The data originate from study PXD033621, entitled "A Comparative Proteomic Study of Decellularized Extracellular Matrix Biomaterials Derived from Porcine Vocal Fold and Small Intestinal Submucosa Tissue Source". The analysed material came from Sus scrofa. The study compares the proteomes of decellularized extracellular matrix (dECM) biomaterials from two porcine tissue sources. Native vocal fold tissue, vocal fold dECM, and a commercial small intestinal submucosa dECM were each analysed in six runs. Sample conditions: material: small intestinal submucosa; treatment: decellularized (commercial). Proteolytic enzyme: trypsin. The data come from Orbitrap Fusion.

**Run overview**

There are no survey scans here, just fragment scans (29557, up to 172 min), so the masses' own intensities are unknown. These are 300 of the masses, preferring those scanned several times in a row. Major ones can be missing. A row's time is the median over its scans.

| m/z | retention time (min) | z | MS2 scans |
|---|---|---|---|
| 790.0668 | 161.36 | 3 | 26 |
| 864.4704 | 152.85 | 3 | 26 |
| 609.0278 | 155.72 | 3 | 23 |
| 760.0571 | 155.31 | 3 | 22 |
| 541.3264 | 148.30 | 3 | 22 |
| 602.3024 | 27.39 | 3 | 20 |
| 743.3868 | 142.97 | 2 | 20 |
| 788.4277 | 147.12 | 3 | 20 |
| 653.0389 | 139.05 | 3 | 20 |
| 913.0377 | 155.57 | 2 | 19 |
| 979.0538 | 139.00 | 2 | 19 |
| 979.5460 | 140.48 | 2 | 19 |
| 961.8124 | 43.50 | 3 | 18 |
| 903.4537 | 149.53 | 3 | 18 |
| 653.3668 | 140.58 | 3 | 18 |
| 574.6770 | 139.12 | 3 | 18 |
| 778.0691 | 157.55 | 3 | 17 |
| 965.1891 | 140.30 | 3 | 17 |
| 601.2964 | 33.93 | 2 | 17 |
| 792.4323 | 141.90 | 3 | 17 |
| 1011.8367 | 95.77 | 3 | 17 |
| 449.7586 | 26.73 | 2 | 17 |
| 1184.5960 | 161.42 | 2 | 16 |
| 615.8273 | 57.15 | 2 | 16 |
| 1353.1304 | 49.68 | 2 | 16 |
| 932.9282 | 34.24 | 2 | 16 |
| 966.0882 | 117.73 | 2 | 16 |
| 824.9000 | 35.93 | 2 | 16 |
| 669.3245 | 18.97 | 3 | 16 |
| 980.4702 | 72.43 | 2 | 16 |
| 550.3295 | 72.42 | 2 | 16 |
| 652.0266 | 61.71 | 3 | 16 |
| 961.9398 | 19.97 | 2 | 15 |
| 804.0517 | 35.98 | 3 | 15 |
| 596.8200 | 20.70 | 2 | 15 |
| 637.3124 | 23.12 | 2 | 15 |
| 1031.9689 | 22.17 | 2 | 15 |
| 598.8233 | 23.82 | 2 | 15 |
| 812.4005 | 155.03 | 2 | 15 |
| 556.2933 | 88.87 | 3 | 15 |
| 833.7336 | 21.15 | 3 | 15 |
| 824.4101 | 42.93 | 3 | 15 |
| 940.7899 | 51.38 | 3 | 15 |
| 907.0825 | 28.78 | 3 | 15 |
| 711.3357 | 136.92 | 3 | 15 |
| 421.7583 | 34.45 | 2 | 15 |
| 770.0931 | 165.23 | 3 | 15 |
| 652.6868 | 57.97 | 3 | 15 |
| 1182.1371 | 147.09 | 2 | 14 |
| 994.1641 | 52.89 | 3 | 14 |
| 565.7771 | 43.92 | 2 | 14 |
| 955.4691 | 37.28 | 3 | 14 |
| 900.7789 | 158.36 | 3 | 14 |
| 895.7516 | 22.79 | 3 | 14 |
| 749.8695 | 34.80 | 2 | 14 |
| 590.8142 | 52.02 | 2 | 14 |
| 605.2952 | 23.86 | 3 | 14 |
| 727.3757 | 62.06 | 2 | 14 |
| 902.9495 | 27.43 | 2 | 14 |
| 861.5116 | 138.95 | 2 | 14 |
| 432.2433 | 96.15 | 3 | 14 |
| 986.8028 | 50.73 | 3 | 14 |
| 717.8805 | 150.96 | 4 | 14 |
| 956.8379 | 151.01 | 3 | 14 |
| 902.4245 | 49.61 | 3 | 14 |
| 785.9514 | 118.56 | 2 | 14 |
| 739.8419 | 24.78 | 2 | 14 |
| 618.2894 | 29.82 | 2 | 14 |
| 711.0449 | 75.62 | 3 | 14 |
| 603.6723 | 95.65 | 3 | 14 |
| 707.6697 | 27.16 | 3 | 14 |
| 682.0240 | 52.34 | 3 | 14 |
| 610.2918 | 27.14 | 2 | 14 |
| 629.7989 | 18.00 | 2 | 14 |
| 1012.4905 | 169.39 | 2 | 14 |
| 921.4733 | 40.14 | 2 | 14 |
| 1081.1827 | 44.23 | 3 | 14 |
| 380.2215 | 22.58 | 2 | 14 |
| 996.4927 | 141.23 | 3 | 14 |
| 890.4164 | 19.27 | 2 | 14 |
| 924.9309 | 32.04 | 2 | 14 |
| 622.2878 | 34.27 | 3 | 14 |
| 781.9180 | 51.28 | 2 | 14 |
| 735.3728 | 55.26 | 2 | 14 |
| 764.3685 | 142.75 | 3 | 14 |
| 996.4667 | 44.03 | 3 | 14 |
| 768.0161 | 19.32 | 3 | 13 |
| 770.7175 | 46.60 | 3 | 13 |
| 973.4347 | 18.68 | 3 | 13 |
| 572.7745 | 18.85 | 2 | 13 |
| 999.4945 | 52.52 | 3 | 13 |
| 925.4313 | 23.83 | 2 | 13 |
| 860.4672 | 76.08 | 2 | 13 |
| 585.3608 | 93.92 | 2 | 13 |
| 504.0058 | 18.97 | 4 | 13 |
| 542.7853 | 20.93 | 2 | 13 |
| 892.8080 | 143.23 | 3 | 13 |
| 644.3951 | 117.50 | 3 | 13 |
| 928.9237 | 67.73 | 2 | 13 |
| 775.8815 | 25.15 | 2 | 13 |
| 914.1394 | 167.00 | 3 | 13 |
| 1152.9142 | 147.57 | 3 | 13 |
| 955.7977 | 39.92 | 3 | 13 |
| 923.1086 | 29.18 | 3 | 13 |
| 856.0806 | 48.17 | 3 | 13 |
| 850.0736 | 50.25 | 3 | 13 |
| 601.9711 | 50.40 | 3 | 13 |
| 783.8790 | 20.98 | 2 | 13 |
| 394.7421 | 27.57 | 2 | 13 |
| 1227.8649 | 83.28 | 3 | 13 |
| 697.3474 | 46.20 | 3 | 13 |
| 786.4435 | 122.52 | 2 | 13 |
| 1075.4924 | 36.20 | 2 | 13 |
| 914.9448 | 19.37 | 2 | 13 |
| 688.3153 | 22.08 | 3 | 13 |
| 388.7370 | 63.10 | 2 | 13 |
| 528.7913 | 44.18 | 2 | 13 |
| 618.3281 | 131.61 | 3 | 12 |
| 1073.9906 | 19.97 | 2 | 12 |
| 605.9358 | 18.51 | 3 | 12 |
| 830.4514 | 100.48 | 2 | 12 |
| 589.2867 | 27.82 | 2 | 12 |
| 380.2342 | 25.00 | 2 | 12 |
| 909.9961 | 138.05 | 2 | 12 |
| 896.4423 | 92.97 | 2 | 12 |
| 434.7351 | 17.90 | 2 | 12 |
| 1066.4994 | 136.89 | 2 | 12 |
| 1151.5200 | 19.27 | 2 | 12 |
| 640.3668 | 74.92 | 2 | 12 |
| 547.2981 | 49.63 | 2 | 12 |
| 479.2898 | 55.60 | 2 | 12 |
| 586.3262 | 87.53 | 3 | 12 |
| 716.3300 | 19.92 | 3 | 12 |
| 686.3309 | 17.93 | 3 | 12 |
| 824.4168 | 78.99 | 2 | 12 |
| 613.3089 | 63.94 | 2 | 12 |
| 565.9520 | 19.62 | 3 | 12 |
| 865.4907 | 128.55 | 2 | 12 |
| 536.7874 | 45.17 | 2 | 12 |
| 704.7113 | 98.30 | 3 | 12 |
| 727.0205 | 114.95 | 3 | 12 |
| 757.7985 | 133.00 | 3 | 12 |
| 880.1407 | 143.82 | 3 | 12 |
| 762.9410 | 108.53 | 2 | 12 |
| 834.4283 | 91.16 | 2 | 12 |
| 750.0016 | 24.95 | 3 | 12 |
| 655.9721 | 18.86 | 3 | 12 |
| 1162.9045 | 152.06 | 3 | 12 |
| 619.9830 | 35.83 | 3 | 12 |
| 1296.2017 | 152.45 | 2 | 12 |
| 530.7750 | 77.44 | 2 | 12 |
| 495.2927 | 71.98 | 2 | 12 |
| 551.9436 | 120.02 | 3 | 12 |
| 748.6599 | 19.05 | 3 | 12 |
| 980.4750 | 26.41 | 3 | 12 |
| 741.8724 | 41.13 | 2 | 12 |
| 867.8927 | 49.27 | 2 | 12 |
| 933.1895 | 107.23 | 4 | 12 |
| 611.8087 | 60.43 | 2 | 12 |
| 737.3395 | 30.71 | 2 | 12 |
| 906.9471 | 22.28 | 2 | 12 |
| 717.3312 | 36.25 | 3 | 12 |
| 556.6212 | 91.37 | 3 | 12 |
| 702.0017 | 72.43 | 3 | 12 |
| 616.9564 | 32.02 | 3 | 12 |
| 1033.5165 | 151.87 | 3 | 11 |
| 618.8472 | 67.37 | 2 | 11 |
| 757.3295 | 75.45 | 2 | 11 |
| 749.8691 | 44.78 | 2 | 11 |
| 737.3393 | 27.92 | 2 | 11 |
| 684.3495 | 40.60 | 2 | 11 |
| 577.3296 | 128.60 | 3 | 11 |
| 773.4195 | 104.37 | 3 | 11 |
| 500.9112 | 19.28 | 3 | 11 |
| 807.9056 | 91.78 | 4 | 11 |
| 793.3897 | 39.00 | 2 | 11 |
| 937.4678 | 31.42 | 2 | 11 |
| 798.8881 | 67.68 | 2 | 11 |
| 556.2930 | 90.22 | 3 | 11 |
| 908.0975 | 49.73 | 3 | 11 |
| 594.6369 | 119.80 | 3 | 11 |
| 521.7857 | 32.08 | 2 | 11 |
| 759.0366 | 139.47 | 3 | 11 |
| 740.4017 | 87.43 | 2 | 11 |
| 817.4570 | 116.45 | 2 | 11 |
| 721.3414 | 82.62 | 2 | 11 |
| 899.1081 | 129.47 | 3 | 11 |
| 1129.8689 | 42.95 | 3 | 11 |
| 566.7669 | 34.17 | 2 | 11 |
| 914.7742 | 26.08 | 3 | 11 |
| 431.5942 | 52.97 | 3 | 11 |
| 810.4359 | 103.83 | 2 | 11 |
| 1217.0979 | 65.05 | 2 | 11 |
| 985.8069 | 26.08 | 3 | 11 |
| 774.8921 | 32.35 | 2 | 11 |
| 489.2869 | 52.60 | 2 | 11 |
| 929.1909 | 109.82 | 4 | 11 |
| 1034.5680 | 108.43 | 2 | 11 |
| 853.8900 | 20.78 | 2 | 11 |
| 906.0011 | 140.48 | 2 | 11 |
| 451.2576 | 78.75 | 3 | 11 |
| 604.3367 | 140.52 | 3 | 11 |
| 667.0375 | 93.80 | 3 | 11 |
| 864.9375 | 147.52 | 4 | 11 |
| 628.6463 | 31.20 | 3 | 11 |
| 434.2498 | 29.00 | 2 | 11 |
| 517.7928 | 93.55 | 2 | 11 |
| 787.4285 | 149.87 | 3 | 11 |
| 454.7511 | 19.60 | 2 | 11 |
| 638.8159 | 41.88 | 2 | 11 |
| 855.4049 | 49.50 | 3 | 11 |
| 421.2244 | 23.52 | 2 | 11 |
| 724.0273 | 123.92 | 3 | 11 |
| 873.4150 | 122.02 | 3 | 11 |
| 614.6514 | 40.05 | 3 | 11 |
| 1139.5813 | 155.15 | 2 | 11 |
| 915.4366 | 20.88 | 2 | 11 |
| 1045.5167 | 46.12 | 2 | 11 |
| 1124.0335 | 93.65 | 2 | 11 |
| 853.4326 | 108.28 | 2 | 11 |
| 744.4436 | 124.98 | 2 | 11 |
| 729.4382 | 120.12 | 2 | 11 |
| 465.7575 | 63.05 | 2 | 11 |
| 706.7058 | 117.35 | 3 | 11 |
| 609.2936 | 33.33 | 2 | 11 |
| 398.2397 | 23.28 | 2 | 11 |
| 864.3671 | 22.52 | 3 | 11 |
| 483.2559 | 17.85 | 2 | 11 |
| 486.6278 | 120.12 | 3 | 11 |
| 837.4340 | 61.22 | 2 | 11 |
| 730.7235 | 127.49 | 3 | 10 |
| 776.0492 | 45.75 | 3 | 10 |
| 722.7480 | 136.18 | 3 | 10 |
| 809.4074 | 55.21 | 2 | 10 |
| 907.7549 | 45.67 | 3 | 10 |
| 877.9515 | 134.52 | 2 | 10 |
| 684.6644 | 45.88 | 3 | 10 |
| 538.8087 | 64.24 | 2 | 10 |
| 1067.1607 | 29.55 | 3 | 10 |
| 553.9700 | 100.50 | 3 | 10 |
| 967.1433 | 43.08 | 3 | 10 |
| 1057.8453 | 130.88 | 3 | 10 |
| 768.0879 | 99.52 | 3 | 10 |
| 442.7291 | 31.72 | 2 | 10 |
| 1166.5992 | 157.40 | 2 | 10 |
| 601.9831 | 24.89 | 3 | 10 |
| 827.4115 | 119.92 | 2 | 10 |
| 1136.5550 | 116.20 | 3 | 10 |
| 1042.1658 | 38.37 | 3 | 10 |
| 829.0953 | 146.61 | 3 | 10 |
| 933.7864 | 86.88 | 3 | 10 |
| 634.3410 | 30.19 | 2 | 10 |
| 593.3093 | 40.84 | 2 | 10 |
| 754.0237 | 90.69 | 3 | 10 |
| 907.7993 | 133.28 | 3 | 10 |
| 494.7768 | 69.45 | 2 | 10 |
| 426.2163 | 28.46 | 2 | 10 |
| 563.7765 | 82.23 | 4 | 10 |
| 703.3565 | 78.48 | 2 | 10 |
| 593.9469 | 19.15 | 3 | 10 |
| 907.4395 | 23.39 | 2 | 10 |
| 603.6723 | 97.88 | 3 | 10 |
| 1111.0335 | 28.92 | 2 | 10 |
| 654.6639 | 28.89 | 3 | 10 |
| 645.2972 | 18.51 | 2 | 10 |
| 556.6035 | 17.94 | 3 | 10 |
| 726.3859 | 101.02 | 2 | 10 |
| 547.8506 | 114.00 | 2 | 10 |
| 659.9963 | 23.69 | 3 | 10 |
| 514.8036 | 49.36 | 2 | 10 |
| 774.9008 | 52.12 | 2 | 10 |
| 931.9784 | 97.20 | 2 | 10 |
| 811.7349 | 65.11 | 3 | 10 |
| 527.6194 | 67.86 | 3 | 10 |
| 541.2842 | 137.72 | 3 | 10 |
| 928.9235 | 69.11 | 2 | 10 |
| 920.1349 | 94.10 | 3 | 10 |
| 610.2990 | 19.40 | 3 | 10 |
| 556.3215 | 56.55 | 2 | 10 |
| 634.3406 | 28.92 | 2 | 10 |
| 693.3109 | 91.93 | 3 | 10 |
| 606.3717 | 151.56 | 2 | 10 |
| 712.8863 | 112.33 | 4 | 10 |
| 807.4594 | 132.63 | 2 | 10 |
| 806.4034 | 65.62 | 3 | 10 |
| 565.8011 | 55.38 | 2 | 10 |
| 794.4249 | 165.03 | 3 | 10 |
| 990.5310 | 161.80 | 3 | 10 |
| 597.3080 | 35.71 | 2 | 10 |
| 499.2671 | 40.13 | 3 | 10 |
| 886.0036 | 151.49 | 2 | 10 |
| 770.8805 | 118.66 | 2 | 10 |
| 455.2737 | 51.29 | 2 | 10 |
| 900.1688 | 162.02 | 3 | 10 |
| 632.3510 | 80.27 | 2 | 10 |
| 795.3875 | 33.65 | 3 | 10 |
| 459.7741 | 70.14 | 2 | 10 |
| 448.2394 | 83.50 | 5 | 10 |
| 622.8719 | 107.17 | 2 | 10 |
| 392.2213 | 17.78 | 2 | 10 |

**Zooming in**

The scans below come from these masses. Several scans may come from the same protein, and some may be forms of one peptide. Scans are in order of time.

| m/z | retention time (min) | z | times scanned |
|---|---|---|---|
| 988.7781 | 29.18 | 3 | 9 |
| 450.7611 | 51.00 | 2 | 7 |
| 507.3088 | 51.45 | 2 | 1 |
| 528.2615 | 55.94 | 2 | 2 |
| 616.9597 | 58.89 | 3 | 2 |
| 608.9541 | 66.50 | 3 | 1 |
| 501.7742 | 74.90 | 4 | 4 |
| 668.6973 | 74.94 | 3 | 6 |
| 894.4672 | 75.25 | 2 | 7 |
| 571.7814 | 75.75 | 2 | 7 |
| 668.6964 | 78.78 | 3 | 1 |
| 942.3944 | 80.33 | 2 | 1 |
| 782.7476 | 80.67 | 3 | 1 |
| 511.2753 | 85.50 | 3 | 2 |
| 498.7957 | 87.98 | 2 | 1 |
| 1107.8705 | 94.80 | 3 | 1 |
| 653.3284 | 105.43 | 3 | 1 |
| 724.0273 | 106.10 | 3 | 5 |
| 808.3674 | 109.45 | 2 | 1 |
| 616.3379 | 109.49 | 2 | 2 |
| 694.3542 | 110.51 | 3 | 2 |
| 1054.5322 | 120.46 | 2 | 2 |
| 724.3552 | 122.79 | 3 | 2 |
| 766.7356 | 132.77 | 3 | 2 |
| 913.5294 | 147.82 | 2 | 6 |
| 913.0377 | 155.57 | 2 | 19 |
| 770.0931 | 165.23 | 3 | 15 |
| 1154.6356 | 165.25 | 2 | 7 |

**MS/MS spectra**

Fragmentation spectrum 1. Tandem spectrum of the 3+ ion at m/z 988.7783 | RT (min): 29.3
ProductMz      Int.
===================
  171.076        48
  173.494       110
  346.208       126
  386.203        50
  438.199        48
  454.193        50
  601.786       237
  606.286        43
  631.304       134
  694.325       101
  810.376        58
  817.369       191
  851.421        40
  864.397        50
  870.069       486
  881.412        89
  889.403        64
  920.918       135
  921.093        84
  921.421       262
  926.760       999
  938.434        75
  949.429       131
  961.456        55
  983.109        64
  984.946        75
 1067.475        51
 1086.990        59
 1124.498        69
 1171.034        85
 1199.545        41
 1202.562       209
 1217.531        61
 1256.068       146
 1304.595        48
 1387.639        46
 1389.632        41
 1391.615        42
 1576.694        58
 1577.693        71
Peak assignments: nothing assigned
Candidate: no confident match

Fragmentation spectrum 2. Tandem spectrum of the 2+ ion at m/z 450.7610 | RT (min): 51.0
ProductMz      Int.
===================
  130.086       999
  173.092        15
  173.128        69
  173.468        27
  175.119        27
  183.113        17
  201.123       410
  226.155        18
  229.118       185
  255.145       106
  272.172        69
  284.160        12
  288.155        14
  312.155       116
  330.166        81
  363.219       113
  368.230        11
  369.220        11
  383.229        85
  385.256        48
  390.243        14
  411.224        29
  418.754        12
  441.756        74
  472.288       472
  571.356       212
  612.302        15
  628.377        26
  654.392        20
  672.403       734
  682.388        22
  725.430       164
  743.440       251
Peak assignments:
- y1 +R, 175.119
- y3 +PI, 385.256
- y4 +S, 472.288
- b2 +LS, 201.123
- y3-NH3, 368.230
- y6-H2O, 682.388
- b2-H2O, 183.113
- b4-H2O, 411.224
- a2, 173.128
- a3, 288.155
- precursor-H2O^2+, 441.756
Candidate: LSDISPIR
Est. probability: 50%
Not ruled out: another sequence or form (prob. 50%)

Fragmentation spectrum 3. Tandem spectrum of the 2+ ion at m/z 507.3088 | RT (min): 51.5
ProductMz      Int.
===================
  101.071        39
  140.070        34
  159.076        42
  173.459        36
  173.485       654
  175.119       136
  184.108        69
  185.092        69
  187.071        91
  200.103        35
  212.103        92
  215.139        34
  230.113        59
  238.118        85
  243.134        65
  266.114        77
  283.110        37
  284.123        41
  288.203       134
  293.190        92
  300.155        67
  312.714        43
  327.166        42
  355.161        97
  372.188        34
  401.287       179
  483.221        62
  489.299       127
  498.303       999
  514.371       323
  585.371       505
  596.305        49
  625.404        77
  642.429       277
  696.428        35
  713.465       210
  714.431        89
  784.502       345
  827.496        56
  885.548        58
Peak assignments:
- y1 +R, 175.119
- y2 +L, 288.203
- y3 +I, 401.287
- y4 +L, 514.371
- y5 +Q, 642.429
- y6 +A, 713.465
- y7 +A, 784.502
- y8 +T, 885.548
- b2 +QT, 230.113
- b4 +AA, 372.188
- y5-NH3, 625.404
- b2-H2O, 212.103
- b3-NH3, 284.123
- b4-NH3, 355.161
- b5-NH3, 483.221
- b6-NH3, 596.305
- a1, 101.071
- precursor-H2O^2+, 498.303
- AQ internal, 200.103
Candidate: QTAAQLILR
Est. probability: 99%
Source protein: Core histone macro-H2A (A0A480IQL7)

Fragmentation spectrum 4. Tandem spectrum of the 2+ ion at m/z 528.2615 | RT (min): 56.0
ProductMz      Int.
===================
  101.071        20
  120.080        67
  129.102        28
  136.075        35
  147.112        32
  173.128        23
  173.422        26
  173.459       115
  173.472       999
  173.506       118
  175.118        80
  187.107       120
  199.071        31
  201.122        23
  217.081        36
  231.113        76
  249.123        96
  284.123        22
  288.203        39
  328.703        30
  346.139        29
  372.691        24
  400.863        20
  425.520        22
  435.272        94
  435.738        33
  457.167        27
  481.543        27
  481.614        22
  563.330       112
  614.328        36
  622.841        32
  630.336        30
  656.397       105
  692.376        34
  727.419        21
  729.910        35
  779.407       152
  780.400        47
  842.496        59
Peak assignments:
- y1 +R, 175.118
- y2 +I, 288.203
- y3 +F, 435.272
- y4 +Q, 563.330
- y5 +E, 692.376
- y6 +S, 779.407
- b3-H2O, 346.139
- a2, 249.123
- immonium Q, 101.071
- immonium F, 120.080
Candidate: EFSEQFIR
Est. probability: 99%
Source protein: Collagen alpha-1(XXI) chain (COL21A1, A0A5G2RDN7)

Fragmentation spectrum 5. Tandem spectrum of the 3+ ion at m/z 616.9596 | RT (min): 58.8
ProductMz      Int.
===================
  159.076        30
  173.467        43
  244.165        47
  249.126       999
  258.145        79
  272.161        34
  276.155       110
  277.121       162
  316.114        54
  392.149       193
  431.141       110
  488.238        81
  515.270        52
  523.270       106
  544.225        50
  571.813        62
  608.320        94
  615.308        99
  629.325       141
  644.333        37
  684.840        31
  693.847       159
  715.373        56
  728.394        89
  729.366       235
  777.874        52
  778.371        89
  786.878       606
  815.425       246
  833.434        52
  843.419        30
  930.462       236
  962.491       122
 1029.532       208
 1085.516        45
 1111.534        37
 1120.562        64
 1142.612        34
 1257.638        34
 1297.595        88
Peak assignments:
- y2 +EK, 276.155
- y4 +PD, 488.238
- y5 +R, 644.333
- y6 +A, 715.373
- y8 +NT, 930.462
- y9 +V, 1029.532
- y9^2+, 515.270
- y10 +I, 1142.612
- y10^2+, 571.813
- y11 +D, 1257.638
- y11^2+, 629.325
- y12^2+ +E, 693.847
- y13^2+ +A, 729.366
- y14^2+ +D, 786.878
- y15^2+ +L, 843.419
- b2 +M[Dioxidation]L, 277.121
- b3 +D, 392.149
- y2-H2O, 258.145
- y12-H2O^2+, 684.840
- y14-H2O^2+, 777.874
- a2, 249.126
- DAE internal, 316.114
- DAED internal, 431.141
- y14-H2O^2+ 13C, 778.371
Candidate: M[Dioxidation]LDAEDIVNTARPDEK
Est. probability: 90%
Source protein: a variant or close relative of Alpha-actinin-4 isoform 1 (A0A481CHK3)

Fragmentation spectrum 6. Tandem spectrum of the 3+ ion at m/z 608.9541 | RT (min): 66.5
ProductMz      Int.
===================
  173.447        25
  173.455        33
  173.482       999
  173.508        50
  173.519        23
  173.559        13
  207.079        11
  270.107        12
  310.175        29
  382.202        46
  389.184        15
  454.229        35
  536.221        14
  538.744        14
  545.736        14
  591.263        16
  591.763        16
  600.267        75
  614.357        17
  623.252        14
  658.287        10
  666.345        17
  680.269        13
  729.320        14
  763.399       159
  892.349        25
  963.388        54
Peak assignments:
- y2 +YK, 310.175
- y6, 666.345
- y7 +P, 763.399
- y7^2+, 382.202
- b5, 623.252
- b6 +G, 680.269
- b8 +PD, 892.349
- b9 +A, 963.388
- a2, 207.079
- GPD internal, 270.107
- PYQ internal, 389.184
- PGALD internal, 454.229
- PYQGPD internal, 658.287
Candidate: M[Dioxidation]APYQGPDAVPGALDYK
Est. probability: 35%
Not ruled out: another sequence or form (prob. 65%)
Source protein: Alpha-actinin-4 isoform 1 (A0A481CHK3), if the peptide is right

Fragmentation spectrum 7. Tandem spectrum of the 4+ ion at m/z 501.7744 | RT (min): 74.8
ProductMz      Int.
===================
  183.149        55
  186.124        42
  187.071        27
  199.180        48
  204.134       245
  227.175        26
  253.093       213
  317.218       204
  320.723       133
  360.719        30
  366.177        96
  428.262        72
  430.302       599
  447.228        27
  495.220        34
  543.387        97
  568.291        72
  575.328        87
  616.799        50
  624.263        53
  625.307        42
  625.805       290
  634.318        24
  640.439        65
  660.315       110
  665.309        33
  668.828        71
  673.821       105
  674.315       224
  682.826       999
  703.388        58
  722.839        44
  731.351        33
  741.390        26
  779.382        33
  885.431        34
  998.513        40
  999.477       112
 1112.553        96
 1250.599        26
Peak assignments:
- y2 +GK, 204.134
- y3 +L, 317.218
- y4 +I, 430.302
- y5 +I, 543.387
- y6 +P, 640.439
- y6^2+, 320.723
- b2 +DH, 253.093
- b3 +I, 366.177
- b4 +E, 495.220
- b5 +E, 624.263
- b7^2+ +IR, 447.228
- b9^2+ +LE, 568.291
- b10 +D, 1250.599
- b10^2+, 625.805
- b11^2+ +N, 682.826
- b12^2+ +P, 731.351
- y2-H2O, 186.124
- b10-H2O^2+, 616.799
- b11-H2O^2+, 673.821
- b11-NH3^2+, 674.315
- b12-NH3^2+, 722.839
- b13-NH3^2+, 779.382
- II-CO internal, 199.180
- II internal, 227.175
Candidate: DHIEEIRLEDNPIILGK
Est. probability: 99%
Source protein: Mimecan (OGN, A0A8D0X3E2)

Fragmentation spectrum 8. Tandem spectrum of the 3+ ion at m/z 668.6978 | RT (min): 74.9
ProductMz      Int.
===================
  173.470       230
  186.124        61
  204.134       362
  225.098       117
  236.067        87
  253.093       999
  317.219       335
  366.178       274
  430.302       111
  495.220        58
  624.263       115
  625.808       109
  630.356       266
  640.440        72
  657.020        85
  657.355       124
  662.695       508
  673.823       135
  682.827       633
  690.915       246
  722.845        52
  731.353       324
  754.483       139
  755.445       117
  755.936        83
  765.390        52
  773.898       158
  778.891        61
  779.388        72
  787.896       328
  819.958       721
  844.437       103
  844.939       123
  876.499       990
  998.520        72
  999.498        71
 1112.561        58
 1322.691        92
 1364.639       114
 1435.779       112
Same neutral mass as scan 7, at another charge and at about the same time. Recurring here: scan 7's b5, b10^2+, b11^2+, b12^2+, y2, y3, y4 and y6.
Peak assignments:
- y2 +GK, 204.134
- y3 +L, 317.219
- y4 +I, 430.302
- y6 +PI, 640.440
- y7 +N, 754.483
- y12^2+, 690.915
- y14^2+ +EE, 819.958
- y15^2+ +I, 876.499
- y16^3+ +H, 630.356
- b2 +DH, 253.093
- b3 +I, 366.178
- b4 +E, 495.220
- b5 +E, 624.263
- b10^2+, 625.808
- b11 +N, 1364.639
- b11^2+, 682.827
- b12^2+ +P, 731.353
- b13^2+ +I, 787.896
- b14^2+ +I, 844.437
- y2-H2O, 186.124
- b11-H2O^2+, 673.823
- b12-NH3^2+, 722.845
- b13-H2O^2+, 778.891
- b13-NH3^2+, 779.388
- a2, 225.098
- precursor-H2O^3+, 662.695
- b14^2+ 13C, 844.939
Candidate: DHIEEIRLEDNPIILGK
Est. probability: 99%
Source protein: Mimecan (OGN, A0A8D0X3E2)

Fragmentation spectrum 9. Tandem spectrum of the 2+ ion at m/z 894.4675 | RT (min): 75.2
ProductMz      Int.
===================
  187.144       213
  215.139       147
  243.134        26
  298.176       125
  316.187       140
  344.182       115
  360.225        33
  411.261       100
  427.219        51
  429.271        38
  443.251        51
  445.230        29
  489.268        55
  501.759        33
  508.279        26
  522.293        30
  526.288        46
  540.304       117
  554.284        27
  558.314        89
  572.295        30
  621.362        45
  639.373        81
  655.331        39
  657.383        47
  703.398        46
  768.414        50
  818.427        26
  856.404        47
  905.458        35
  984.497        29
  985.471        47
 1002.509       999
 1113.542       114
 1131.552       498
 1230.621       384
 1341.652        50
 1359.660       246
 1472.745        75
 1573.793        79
Peak assignments:
- y3 +NVK, 360.225
- y4 +E, 489.268
- y6 +TI, 703.398
- y7 +D, 818.427
- y8 +S, 905.458
- y9 +P, 1002.509
- y9^2+, 501.759
- y10 +E, 1131.552
- y11 +V, 1230.621
- y12 +E, 1359.660
- y13 +L, 1472.745
- y14 +T, 1573.793
- b2 +TI, 215.139
- b3 +T, 316.187
- b4 +L, 429.271
- b5 +E, 558.314
- b6 +V, 657.383
- y9-H2O, 984.497
- y10-H2O, 1113.542
- y12-H2O, 1341.652
- b3-H2O, 298.176
- b4-H2O, 411.261
- b5-H2O, 540.304
- b6-H2O, 639.373
- b7-H2O, 768.414
- a2, 187.144
- LE internal, 243.134
- TLE internal, 344.182
- TLEV internal, 443.251
Candidate: TITLEVEPSDTIENVK
Est. probability: 99%
Source protein: Polyubiquitin-C (UBC, P0CG68) (or a close relative)

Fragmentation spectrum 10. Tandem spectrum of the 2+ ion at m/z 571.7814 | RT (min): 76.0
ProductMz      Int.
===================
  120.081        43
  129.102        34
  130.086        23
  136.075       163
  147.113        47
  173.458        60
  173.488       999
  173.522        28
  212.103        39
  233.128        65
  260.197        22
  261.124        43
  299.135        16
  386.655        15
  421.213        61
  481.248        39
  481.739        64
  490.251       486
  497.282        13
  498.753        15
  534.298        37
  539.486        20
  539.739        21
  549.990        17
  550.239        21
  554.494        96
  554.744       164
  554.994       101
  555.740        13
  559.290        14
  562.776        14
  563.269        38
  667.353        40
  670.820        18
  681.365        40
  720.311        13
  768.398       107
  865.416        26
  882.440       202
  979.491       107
Peak assignments:
- y1 +K, 147.113
- y2 +L, 260.197
- y3 +C[Carboxymethyl], 421.213
- y4 +I, 534.298
- y5 +F, 681.365
- y6 +S, 768.398
- y7 +N, 882.440
- y8 +P, 979.491
- y8^2+, 490.251
- b2 +YP, 261.124
- y1-H2O, 129.102
- y1-NH3, 130.086
- y7-NH3, 865.416
- y8-H2O^2+, 481.248
- y8-NH3^2+, 481.739
- a2, 233.128
- precursor-H2O^2+, 562.776
- precursor-NH3^2+, 563.269
- PN internal, 212.103
- PNS internal, 299.135
- PNSFI internal, 559.290
- immonium F, 120.081
- immonium Y, 136.075
Candidate: YPNSFIC[Carboxymethyl]LK
Est. probability: 99%
Source protein: Mimecan (OGN, A0A8D0X3E2)

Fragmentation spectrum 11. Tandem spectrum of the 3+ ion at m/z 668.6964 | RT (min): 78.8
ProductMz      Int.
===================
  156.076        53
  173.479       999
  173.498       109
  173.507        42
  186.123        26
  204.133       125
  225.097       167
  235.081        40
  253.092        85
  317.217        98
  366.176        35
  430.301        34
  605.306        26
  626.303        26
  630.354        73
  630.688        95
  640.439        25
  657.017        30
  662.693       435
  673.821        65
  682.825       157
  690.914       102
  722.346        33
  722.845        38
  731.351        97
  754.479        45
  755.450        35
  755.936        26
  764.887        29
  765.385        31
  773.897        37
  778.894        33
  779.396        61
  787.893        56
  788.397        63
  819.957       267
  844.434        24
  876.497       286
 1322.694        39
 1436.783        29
The same neutral mass as scan 7, at another charge, but 4 min later. Recurring here: that scan's b2, b3, b11^2+, b12^2+, y2, y3, y4 and y6.
Peak assignments:
- y2 +GK, 204.133
- y3 +L, 317.217
- y4 +I, 430.301
- y6 +PI, 640.439
- y7 +N, 754.479
- y12^2+, 690.914
- y14^2+ +EE, 819.957
- y15^2+ +I, 876.497
- y16^3+ +H, 630.354
- b2 +DH, 253.092
- b3 +I, 366.176
- b11^2+, 682.825
- b12^2+ +P, 731.351
- b13^2+ +I, 787.893
- b14^2+ +I, 844.434
- y2-H2O, 186.123
- b2-H2O, 235.081
- b11-H2O^2+, 673.821
- b12-H2O^2+, 722.346
- b12-NH3^2+, 722.845
- b13-H2O^2+, 778.894
- a2, 225.097
- precursor-H2O^3+, 662.693
- y16^3+ 13C, 630.688
- b13-H2O^2+ 13C, 779.396
- b13^2+ 13C, 788.397
Candidate: DHIEEIRLEDNPIILGK
Est. probability: 99%
Source protein: Mimecan (OGN, A0A8D0X3E2)

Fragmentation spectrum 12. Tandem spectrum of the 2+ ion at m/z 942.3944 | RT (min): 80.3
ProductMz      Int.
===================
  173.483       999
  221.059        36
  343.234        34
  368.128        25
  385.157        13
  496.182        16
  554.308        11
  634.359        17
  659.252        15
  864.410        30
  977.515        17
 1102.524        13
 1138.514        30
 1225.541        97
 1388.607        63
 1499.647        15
Peak assignments:
- y3 +PVK, 343.234
- y5 +YQ, 634.359
- y7 +DD, 864.410
- y9 +C[Carboxymethyl]I, 1138.514
- y10 +S, 1225.541
- y11 +Y, 1388.607
- b2 +M[Dioxidation]G, 221.059
- b3 +F, 368.128
- b4 +Q, 496.182
- b5 +Y, 659.252
- y12-NH3, 1499.647
Candidate: M[Dioxidation]GFQYSC[Carboxymethyl]IDDYQPVK
Est. probability: 90%
Source protein: ADP-ribosyl cyclase/cyclic ADP-ribose hydrolase (A0A8D0U5Z8)

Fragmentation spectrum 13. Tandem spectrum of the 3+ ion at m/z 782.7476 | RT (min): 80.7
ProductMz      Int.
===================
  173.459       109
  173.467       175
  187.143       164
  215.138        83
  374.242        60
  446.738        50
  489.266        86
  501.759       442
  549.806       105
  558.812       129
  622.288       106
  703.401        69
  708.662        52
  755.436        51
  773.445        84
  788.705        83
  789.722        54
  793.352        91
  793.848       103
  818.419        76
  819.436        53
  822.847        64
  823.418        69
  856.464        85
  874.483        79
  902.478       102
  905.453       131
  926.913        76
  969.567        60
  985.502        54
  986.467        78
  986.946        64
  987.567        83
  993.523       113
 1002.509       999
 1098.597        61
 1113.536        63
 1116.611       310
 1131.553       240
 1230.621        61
Compared with scan 9, the neutral mass is about 558.30 Da heavier. Shared peaks include that scan's y4, y6, y7, y8, y9, y9^2+, y10 and y11. Shifted by that mass: that scan's b3 to 874.483 (b8 here), b4 to 987.567 (b9 here), b5 to 1116.611 (b10 here).
Peak assignments:
- y4, 489.266
- y6 +TI, 703.401
- y7 +D, 818.419
- y8 +S, 905.453
- y9 +P, 1002.509
- y9^2+, 501.759
- y10 +E, 1131.553
- y11 +V, 1230.621
- b2 +TL, 215.138
- b7, 773.445
- b8 +T, 874.483
- b9 +L, 987.567
- b10 +E, 1116.611
- b10^2+, 558.812
- y10-H2O, 1113.536
- b7-H2O, 755.436
- b8-H2O, 856.464
- b9-H2O, 969.567
- b10-H2O, 1098.597
- b10-H2O^2+, 549.806
- a2, 187.143
Candidate: TLTGK[Carboxymethyl]TITLEVEPSDTIENVK
Est. probability: 70%
Not ruled out: another sequence or form (prob. 30%)
Source protein: Polyubiquitin-C (UBC, P0CG68) (or a close relative), if the peptide is right

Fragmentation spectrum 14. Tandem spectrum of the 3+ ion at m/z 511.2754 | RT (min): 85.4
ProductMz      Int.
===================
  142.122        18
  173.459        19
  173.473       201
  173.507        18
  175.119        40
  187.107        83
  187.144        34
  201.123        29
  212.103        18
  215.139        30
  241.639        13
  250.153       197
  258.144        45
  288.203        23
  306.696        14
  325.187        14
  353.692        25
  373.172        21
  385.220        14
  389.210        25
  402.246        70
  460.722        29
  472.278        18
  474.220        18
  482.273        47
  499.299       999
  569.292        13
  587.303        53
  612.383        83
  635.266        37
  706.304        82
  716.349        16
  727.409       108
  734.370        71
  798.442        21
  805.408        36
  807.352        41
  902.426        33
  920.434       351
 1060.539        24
Peak assignments:
- y1 +R, 175.119
- y2 +L, 288.203
- y3 +N, 402.246
- y4 +P, 499.299
- y4^2+, 250.153
- y5 +I, 612.383
- y5^2+, 306.696
- y6 +D, 727.409
- y7 +A, 798.442
- y9 +DF, 1060.539
- b2 +LT, 215.139
- b4 +AK[Carboxymethyl], 472.278
- b5 +D, 587.303
- b6 +F, 734.370
- b7 +A, 805.408
- b8 +D, 920.434
- b8^2+, 460.722
- y3-NH3, 385.220
- y4-NH3, 482.273
- y4-NH3^2+, 241.639
- b5-H2O, 569.292
- b8-H2O, 902.426
- a2, 187.144
- PN internal, 212.103
- AK[Carboxymethyl] internal, 258.144
- IPN internal, 325.187
- AK[Carboxymethyl]D internal, 373.172
- TAK[Carboxymethyl]D internal, 474.220
Candidate: LTAK[Carboxymethyl]DFADIPNLR
Est. probability: 75%
Not ruled out: another sequence or form (prob. 25%)
Source protein: Mimecan (OGN, A0A8D0X3E2), if the peptide is right

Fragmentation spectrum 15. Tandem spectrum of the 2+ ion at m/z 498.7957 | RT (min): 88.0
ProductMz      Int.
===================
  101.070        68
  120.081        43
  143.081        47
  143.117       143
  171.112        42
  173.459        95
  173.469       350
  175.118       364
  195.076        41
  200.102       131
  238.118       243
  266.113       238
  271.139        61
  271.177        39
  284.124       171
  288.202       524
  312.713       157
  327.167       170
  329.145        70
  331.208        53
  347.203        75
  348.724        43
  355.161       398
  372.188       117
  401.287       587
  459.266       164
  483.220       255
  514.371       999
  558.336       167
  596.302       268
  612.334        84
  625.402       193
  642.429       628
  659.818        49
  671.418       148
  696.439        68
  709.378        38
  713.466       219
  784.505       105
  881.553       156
Against scan 3, this peptide measures about 17.03 Da lighter. The peaks in common include that scan's y1, y2, y3, y4, y5, y6 and y7. Shifted by that mass: scan 3's b4 to 355.161.
Peak assignments:
- y1 +R, 175.118
- y2 +L, 288.202
- y3 +I, 401.287
- y4 +L, 514.371
- y5 +Q, 642.429
- y6 +A, 713.466
- y7 +A, 784.505
- b3 +[Gln->pyro-Glu]-QTA, 284.124
- b4 +A, 355.161
- b5 +Q, 483.220
- b6 +L, 596.302
- y2-NH3, 271.177
- y5-NH3, 625.402
- y6-NH3, 696.439
- y6-NH3^2+, 348.724
- b2-H2O, 195.076
- b3-H2O, 266.113
- a4, 327.167
- AA internal, 143.081
- AQ internal, 200.102
- AAQ internal, 271.139
- TAAQ internal, 372.188
- immonium Q, 101.070
Candidate: [Gln->pyro-Glu]-QTAAQLILR
Est. probability: 99%
Source protein: Core histone macro-H2A (A0A480IQL7)
Probable co-eluting peptide: AVAEQIPLLVQGVR (3+), giving b2 171.112, y3 331.208, y4 459.266, y5 558.336, b6 612.334, y6 671.418, y8 881.553

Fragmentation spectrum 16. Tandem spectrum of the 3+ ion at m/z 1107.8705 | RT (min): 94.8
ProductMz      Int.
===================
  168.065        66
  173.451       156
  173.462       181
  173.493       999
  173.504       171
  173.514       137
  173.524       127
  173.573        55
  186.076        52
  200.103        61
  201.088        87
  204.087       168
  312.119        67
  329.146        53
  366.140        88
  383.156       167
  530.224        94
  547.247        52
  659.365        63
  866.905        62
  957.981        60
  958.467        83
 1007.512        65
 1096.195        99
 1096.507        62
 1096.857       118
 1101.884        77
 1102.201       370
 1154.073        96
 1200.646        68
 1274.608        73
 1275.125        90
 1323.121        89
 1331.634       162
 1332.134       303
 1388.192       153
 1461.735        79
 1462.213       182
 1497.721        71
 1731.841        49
Peak assignments:
- y7, 659.365
- y12, 1200.646
- y18^2+, 957.981
- y19^2+ +V, 1007.512
- y23^2+, 1274.608
- y24^2+ +N, 1331.634
- y25^2+ +L, 1388.192
- y26^2+ +F, 1461.735
- b2 +QA, 200.103
- b3 +E, 329.146
- b5 +AF, 547.247
- b23^2+, 1332.134
- b3-NH3, 312.119
- b4-NH3, 383.156
- b5-NH3, 530.224
- b23-H2O^2+, 1323.121
- precursor-H2O^3+, 1101.884
- precursor-NH3^3+, 1102.201
Candidate: QAEAFLNNQEYVLAH[Oxidation]TEM[Oxidation]PTTLEGAEAAIK
Est. probability: 30%
Not ruled out: another sequence or form (prob. 70%)
Source protein: Spectrin beta chain (A0A480YNX2), if the peptide is right

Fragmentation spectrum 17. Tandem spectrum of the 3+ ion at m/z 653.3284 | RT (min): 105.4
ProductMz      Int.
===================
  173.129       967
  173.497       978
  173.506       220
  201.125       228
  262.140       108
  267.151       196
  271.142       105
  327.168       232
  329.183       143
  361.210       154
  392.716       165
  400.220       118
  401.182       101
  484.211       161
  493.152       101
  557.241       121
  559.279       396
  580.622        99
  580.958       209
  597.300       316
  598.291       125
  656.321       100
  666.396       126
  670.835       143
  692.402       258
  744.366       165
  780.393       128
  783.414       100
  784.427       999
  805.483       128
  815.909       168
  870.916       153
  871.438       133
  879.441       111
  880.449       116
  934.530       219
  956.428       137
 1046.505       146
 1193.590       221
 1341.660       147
Peak assignments:
- y2 +DK, 262.140
- y5 +PAE, 559.279
- y7 +PK, 784.427
- y7^2+, 392.716
- y9 +FD, 1046.505
- y10 +F, 1193.590
- y10^2+, 597.300
- y11^2+ +F, 670.835
- y12^2+ +F, 744.366
- y15^2+ +QAA, 879.441
- b2 +SI, 201.125
- b3 +Q, 329.183
- b4 +A, 400.220
- y15-NH3^2+, 870.916
- a2, 173.129
- QAA internal, 271.142
- FFFD internal, 557.241
Candidate: SIQAAFFFFDPKPAEDK
Est. probability: 99%
Source protein: Orosomucoid 1 (ORM1, A0A8D1M5U1)

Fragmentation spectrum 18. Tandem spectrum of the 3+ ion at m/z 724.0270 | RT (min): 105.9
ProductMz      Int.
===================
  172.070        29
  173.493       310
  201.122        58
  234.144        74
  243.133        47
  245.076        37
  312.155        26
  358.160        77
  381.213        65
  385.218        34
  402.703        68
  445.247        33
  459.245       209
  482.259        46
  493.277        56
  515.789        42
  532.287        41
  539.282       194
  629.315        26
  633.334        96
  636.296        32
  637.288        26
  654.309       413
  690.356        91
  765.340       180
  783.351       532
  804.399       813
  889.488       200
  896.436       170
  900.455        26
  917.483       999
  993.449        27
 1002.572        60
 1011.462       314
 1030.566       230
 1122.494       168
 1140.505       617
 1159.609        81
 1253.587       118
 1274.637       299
Peak assignments:
- y2 +SK, 234.144
- y3 +F, 381.213
- y4 +T, 482.259
- y5 +G, 539.282
- y6 +D, 654.309
- y7 +E, 783.351
- y8 +I, 896.436
- y9 +D, 1011.462
- y10 +E, 1140.505
- y11 +I, 1253.587
- b3 +RLD, 385.218
- b4 +F, 532.287
- b5 +T, 633.334
- b6 +G, 690.356
- b7 +N, 804.399
- b7^2+, 402.703
- b8 +L, 917.483
- b8^2+, 459.245
- b9 +I, 1030.566
- b9^2+, 515.789
- b10 +E, 1159.609
- b11 +D, 1274.637
- y6-H2O, 636.296
- y6-NH3, 637.288
- y7-H2O, 765.340
- y9-H2O, 993.449
- y10-H2O, 1122.494
- b8-NH3, 900.455
- a8, 889.488
- a9, 1002.572
- GN internal, 172.070
- IE internal, 243.133
- ED internal, 245.076
- IED internal, 358.160
Candidate: RLDFTGNLIEDIEDGTFSK
Est. probability: 99%
Source protein: Mimecan (OGN, A0A8D0X3E2)

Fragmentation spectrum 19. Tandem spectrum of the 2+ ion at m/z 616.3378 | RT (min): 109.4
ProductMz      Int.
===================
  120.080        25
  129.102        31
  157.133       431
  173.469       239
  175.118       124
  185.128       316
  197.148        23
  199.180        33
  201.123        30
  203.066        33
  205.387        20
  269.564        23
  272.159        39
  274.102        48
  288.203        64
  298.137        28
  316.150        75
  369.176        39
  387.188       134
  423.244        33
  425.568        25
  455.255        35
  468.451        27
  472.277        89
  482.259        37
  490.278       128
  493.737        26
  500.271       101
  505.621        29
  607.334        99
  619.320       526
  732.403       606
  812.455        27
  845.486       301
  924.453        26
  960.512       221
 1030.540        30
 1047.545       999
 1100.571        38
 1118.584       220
Peak assignments:
- y1 +R, 175.118
- y2 +I, 288.203
- y3 +W[Oxidation], 490.278
- y4 +E, 619.320
- y5 +L, 732.403
- y6 +L, 845.486
- y6^2+, 423.244
- y7 +D, 960.512
- y8 +S, 1047.545
- y9 +A, 1118.584
- b2 +LA, 185.128
- b3 +S, 272.159
- b4 +D, 387.188
- b5 +L, 500.271
- y9-H2O, 1100.571
- b4-H2O, 369.176
- b5-H2O, 482.259
- a2, 157.133
- a5, 472.277
- precursor-H2O^2+, 607.334
- SD internal, 203.066
- ASD internal, 274.102
- SDL-H2O internal, 298.137
- SDL internal, 316.150
Candidate: LASDLLEW[Oxidation]IR
Est. probability: 90%
Source protein: Alpha-actinin-4 isoform 1 (A0A481CHK3)

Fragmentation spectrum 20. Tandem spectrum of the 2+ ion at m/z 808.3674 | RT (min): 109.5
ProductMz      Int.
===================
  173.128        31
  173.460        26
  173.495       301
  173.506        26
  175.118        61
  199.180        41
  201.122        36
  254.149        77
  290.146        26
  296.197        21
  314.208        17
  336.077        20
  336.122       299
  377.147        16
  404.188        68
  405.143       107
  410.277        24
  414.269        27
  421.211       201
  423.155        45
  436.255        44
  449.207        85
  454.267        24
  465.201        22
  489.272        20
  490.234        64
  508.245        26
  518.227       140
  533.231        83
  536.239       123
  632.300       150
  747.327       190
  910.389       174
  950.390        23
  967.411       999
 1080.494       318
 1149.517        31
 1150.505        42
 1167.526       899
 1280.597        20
Peak assignments:
- y1 +R, 175.118
- y2 +D, 290.146
- y3 +N, 404.188
- y4 +E, 533.231
- y5 +V, 632.300
- y6 +D, 747.327
- y7 +Y, 910.389
- y8 +G, 967.411
- y9 +L, 1080.494
- y10 +S, 1167.526
- b3 +AC[Trioxidation]L, 336.122
- b4 +I, 449.207
- b5 +S, 536.239
- y8-NH3, 950.390
- y10-H2O, 1149.517
- y10-NH3, 1150.505
- b5-H2O, 518.227
- a4, 421.211
- a5, 508.245
- IS-CO internal, 173.128
- IS internal, 201.122
- LIS-H2O internal, 296.197
- LIS internal, 314.208
- C[Trioxidation]LIS internal, 465.201
Candidate: AC[Trioxidation]LISLGYDVENDR
Est. probability: 85%
Not ruled out: another sequence or form (prob. 15%)
Source protein: Alpha-actinin-4 isoform 1 (A0A481CHK3)

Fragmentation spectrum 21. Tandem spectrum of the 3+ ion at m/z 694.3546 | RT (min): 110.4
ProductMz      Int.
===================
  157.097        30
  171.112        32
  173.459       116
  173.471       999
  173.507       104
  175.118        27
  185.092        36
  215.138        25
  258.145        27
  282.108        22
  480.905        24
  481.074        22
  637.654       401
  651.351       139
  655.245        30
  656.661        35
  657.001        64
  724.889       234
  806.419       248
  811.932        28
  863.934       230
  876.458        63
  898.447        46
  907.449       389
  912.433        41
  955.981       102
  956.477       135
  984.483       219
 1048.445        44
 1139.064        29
Peak assignments:
- y1 +R, 175.118
- y11^2+, 651.351
- y12^2+ +F, 724.889
- y13^2+ +Y, 806.419
- y14^2+ +D, 863.934
- y15^2+ +S, 907.449
- y16^2+ +P, 955.981
- y16^3+, 637.654
- y17^2+ +G, 984.483
- y17^3+, 656.661
- b2 +LG, 171.112
- y15-H2O^2+, 898.447
- PS-CO internal, 157.097
- PS internal, 185.092
- y17^3+ 13C, 657.001
- y16^2+ 13C, 956.477
Candidate: LGPSDYFGEIALLM[Oxidation]NRP[Oxidation]R
Est. probability: 35%
Not ruled out: another sequence or form (prob. 65%)
Source protein: cAMP-dependent protein kinase type I-alpha regulatory subunit (PRKAR1A, P07802), if the peptide is right

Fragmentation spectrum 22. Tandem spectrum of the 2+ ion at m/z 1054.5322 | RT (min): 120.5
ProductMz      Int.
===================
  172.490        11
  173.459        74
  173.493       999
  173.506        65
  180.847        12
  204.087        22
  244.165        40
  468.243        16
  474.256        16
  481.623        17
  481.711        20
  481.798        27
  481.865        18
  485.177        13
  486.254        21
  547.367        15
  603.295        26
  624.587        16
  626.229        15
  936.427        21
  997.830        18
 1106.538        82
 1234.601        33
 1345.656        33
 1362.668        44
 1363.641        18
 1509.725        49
Peak assignments:
- y2 +PK, 244.165
- y4 +TE, 474.256
- y5 +E, 603.295
- y8 +M[Dioxidation]GI, 936.427
- y10 +GL, 1106.538
- y11 +Q, 1234.601
- y12 +Q, 1362.668
- y13 +F, 1509.725
- b5, 486.254
- y12-NH3, 1345.656
- b5-H2O, 468.243
Candidate: SVIEGLFQQGLM[Dioxidation]GIETEPK
Est. probability: 85%
Not ruled out: another sequence or form (prob. 15%)
Source protein: Short/branched chain specific acyl-CoA dehydrogenase, mitochondrial (ACADSB, A0A4X1SF08)

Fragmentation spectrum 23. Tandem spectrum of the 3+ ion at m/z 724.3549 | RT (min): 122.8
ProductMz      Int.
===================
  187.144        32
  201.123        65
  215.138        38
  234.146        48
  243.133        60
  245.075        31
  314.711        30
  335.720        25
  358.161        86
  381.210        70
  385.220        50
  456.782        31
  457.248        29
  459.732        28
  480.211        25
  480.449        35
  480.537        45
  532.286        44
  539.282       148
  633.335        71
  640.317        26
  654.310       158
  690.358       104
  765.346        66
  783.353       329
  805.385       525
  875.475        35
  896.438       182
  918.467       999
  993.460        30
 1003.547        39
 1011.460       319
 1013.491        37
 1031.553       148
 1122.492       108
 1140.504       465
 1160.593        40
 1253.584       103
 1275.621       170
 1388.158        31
Against scan 18, the neutral mass is about 0.98 Da heavier. Shared peaks include scan 18's y3, y5, y6, y7, y8, y9, y10 and y11. Moved by the same mass, divided by the ion's charge: that scan's b7 to 805.385, b8 to 918.467, b8^2+ to 459.732, b9 to 1031.553, b10 to 1160.593.
Peak assignments:
- y2 +SK, 234.146
- y3 +F, 381.210
- y5 +GT, 539.282
- y6 +D, 654.310
- y7 +E, 783.353
- y8 +I, 896.438
- y9 +D, 1011.460
- y10 +E, 1140.504
- y11 +I, 1253.584
- b3 +RLD, 385.220
- b4 +F, 532.286
- b5 +T, 633.335
- b6 +G, 690.358
- b7 +N[Deamidated], 805.385
- b8 +L, 918.467
- b8^2+, 459.732
- b9 +I, 1031.553
- b10 +E, 1160.593
- b11 +D, 1275.621
- y7-H2O, 765.346
- y9-H2O, 993.460
- y10-H2O, 1122.492
- IE-CO internal, 215.138
- IE internal, 243.133
- ED internal, 245.075
- IED internal, 358.161
Candidate: RLDFTGN[Deamidated]LIEDIEDGTFSK
Est. probability: 99%
Source protein: Mimecan (OGN, A0A8D0X3E2)

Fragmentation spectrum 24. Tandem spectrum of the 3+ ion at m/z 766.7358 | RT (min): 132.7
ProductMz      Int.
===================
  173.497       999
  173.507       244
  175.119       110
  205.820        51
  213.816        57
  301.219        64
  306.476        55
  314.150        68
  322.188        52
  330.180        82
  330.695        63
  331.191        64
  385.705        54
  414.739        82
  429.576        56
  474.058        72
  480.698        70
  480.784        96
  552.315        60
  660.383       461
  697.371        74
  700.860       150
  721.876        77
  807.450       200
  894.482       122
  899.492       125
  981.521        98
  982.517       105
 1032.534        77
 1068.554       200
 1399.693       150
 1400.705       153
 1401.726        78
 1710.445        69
Peak assignments:
- y1 +R, 175.119
- y2 +F, 322.188
- y5 +PQI, 660.383
- y5^2+, 330.695
- y6 +F, 807.450
- y7 +S, 894.482
- y8 +S, 981.521
- y9 +S, 1068.554
- y12 +PSF, 1399.693
- b9, 899.492
- b3-H2O, 330.180
- PAIQAA internal, 552.315
- y8 13C, 982.517
- y12 13C, 1400.705
Candidate: ISFPAIQAAPSFSSSFPQIFR
Est. probability: 90%
Source protein: Tryptophan--tRNA ligase, cytoplasmic (WARS1, A0A4X1TN96)

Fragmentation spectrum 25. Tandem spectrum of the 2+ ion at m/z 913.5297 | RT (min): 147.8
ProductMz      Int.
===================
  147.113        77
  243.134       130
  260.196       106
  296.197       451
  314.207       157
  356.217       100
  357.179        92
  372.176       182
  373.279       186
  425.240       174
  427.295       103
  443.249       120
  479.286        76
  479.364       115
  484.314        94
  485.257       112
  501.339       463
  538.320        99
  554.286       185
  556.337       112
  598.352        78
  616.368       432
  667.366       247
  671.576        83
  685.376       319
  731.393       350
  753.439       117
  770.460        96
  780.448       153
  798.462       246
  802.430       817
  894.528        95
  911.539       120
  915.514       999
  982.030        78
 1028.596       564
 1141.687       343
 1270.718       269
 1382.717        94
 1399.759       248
Peak assignments:
- y1 +K, 147.113
- y2 +L, 260.196
- y3 +L, 373.279
- y4 +Q, 501.339
- y5 +N[Deamidated], 616.368
- y6 +D, 731.393
- y7 +A, 802.430
- y8 +L, 915.514
- y9 +I, 1028.596
- y10 +L, 1141.687
- y11 +E, 1270.718
- y12 +E, 1399.759
- b3 +LSL, 314.207
- b4 +L, 427.295
- b5 +E, 556.337
- b6 +E, 685.376
- b7 +L, 798.462
- b8 +I, 911.539
- y4-NH3, 484.314
- b3-H2O, 296.197
- b5-H2O, 538.320
- b6-H2O, 667.366
- b7-H2O, 780.448
- a7, 770.460
- LE internal, 243.134
- LLE internal, 356.217
- N[Deamidated]QL internal, 357.179
- LEE internal, 372.176
- SLLE internal, 443.249
- LLEE internal, 485.257
Candidate: LSLLEELILADN[Deamidated]QLLK
Est. probability: 95%
Source protein: Mimecan (OGN, A0A8D0X3E2)

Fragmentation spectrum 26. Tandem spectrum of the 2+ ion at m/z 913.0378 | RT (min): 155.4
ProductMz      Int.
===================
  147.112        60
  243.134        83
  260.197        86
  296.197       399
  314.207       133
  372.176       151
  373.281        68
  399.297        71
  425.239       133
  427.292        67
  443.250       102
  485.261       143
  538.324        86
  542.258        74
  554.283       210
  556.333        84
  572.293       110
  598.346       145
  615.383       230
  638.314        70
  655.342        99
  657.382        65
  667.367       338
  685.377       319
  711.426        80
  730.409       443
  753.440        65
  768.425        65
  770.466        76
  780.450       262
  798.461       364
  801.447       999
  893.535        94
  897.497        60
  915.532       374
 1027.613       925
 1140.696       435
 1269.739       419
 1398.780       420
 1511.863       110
Compared with scan 25, the neutral mass is about 0.98 Da lighter. Recurring here: scan 25's b3, b4, b5, b6, b7, y1, y2 and y3. Moved by the same mass: scan 25's y5 to 615.383, y6 to 730.409, y7 to 801.447, y9 to 1027.613, y10 to 1140.696.
Peak assignments:
- y1 +K, 147.112
- y2 +L, 260.197
- y3 +L, 373.281
- y5 +NQ, 615.383
- y6 +D, 730.409
- y7 +A, 801.447
- y9 +IL, 1027.613
- y10 +L, 1140.696
- y11 +E, 1269.739
- y12 +E, 1398.780
- y13 +L, 1511.863
- b3 +LSL, 314.207
- b4 +L, 427.292
- b5 +E, 556.333
- b6 +E, 685.377
- b7 +L, 798.461
- y8-NH3, 897.497
- b3-H2O, 296.197
- b5-H2O, 538.324
- b6-H2O, 667.367
- b7-H2O, 780.450
- b8-H2O, 893.535
- a4, 399.297
- a6, 657.382
- a7, 770.466
- LE internal, 243.134
- LEE internal, 372.176
- SLLE internal, 443.250
- LLEE internal, 485.261
Candidate: LSLLEELILADNQLLK
Est. probability: 99%
Source protein: Mimecan (OGN, A0A8D0X3E2)

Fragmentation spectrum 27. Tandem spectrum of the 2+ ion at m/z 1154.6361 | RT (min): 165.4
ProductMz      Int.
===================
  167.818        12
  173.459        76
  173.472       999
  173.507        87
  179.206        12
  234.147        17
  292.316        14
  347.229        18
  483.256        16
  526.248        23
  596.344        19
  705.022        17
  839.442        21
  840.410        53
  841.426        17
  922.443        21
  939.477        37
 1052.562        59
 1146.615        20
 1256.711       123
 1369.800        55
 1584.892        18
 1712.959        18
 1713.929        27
Peak assignments:
- y2 +SK, 234.147
- y3 +L, 347.229
- y12, 1256.711
- y13 +L, 1369.800
- b5, 483.256
- b6 +L, 596.344
- b8 +ED, 840.410
- b9 +V, 939.477
- b10 +L, 1052.562
- b9-NH3, 922.443
- PLAED internal, 526.248
Candidate: VPTANLEDVLPLAEDVATILSK
Est. probability: 90%
Source protein: Vitamin D-binding protein (GC, A0A8D0T3D6)

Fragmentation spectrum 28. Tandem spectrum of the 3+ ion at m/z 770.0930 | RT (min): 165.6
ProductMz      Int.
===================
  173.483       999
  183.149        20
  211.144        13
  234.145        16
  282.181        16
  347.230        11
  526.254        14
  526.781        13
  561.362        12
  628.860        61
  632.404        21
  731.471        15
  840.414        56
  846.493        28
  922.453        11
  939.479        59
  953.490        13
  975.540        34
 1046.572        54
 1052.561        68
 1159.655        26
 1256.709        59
Same neutral mass as scan 27, at another charge and at about the same time. Shared peaks include scan 27's b8, b9, b10, y2, y3 and y12.
Peak assignments:
- y2 +SK, 234.145
- y3 +L, 347.230
- y5 +TI, 561.362
- y6 +A, 632.404
- y7 +V, 731.471
- y8 +D, 846.493
- y9 +E, 975.540
- y10 +A, 1046.572
- y11 +L, 1159.655
- y12 +P, 1256.709
- y12^2+, 628.860
- b8, 840.414
- b9 +V, 939.479
- b10 +L, 1052.561
- b9-NH3, 922.453
- PLA internal, 282.181
- PLAED internal, 526.254
Candidate: VPTANLEDVLPLAEDVATILSK
Est. probability: 99%
Source protein: Vitamin D-binding protein (GC, A0A8D0T3D6)

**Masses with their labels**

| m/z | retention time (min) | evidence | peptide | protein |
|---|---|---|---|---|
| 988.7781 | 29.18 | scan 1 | unassigned | - |
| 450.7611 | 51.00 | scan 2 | LSDISPIR (uncertain) | - |
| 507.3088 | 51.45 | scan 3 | QTAAQLILR | Core histone macro-H2A (A0A480IQL7) |
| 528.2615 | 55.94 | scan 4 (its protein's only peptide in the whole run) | EFSEQFIR | COL21A1 (rests on one peptide) |
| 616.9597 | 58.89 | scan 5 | M[Dioxidation]LDAEDIVNTARPDEK | a variant or close relative of Alpha-actinin-4 isoform 1 (A0A481CHK3) |
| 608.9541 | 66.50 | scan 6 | M[Dioxidation]APYQGPDAVPGALDYK (only a guess) | Alpha-actinin-4 isoform 1 (A0A481CHK3), if the peptide is right |
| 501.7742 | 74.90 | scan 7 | DHIEEIRLEDNPIILGK | OGN |
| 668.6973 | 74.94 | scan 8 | DHIEEIRLEDNPIILGK | OGN |
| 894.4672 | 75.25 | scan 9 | TITLEVEPSDTIENVK | UBC (or a close relative) |
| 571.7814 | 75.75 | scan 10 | YPNSFIC[Carboxymethyl]LK | OGN |
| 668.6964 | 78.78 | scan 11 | DHIEEIRLEDNPIILGK | OGN |
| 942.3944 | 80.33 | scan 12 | M[Dioxidation]GFQYSC[Carboxymethyl]IDDYQPVK | ADP-ribosyl cyclase/cyclic ADP-ribose hydrolase (A0A8D0U5Z8) |
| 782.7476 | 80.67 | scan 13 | TLTGK[Carboxymethyl]TITLEVEPSDTIENVK (uncertain) | UBC (or a close relative), if the peptide is right |
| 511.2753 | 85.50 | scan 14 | LTAK[Carboxymethyl]DFADIPNLR (uncertain) | OGN, if the peptide is right |
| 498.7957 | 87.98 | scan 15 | [Gln->pyro-Glu]-QTAAQLILR | Core histone macro-H2A (A0A480IQL7) |
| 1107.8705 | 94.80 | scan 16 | QAEAFLNNQEYVLAH[Oxidation]TEM[Oxidation]PTTLEGAEAAIK (only a guess) | Spectrin beta chain (A0A480YNX2), if the peptide is right |
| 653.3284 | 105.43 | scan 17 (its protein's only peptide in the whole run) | SIQAAFFFFDPKPAEDK | ORM1 (rests on one peptide) |
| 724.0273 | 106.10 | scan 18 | RLDFTGNLIEDIEDGTFSK | OGN |
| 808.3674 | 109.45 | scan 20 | AC[Trioxidation]LISLGYDVENDR | Alpha-actinin-4 isoform 1 (A0A481CHK3) |
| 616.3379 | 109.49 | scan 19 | LASDLLEW[Oxidation]IR | Alpha-actinin-4 isoform 1 (A0A481CHK3) |
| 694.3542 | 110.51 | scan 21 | LGPSDYFGEIALLM[Oxidation]NRP[Oxidation]R (only a guess) | PRKAR1A, if the peptide is right |
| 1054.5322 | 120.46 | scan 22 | SVIEGLFQQGLM[Dioxidation]GIETEPK | ACADSB |
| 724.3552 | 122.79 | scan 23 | RLDFTGN[Deamidated]LIEDIEDGTFSK | OGN |
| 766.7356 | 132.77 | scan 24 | ISFPAIQAAPSFSSSFPQIFR | WARS1 |
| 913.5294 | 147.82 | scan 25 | LSLLEELILADN[Deamidated]QLLK | OGN |
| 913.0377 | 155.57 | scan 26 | LSLLEELILADNQLLK | OGN |
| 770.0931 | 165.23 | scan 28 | VPTANLEDVLPLAEDVATILSK | Vitamin D-binding protein (A0A8D0T3D6) |
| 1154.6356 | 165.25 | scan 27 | VPTANLEDVLPLAEDVATILSK | Vitamin D-binding protein (A0A8D0T3D6) |

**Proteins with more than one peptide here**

- Scans 5, 19 and 20: 3 peptides of Alpha-actinin-4 isoform 1 (A0A481CHK3) or of its close relatives. Scan 6 may belong here too.
- Scans 7, 8, 10, 11, 18, 23, 25 and 26: 4 peptides of Mimecan (OGN, A0A8D0X3E2). These scans cover residues 147-181 and 265-290 of its 298 residues. Scan 14 may belong here too.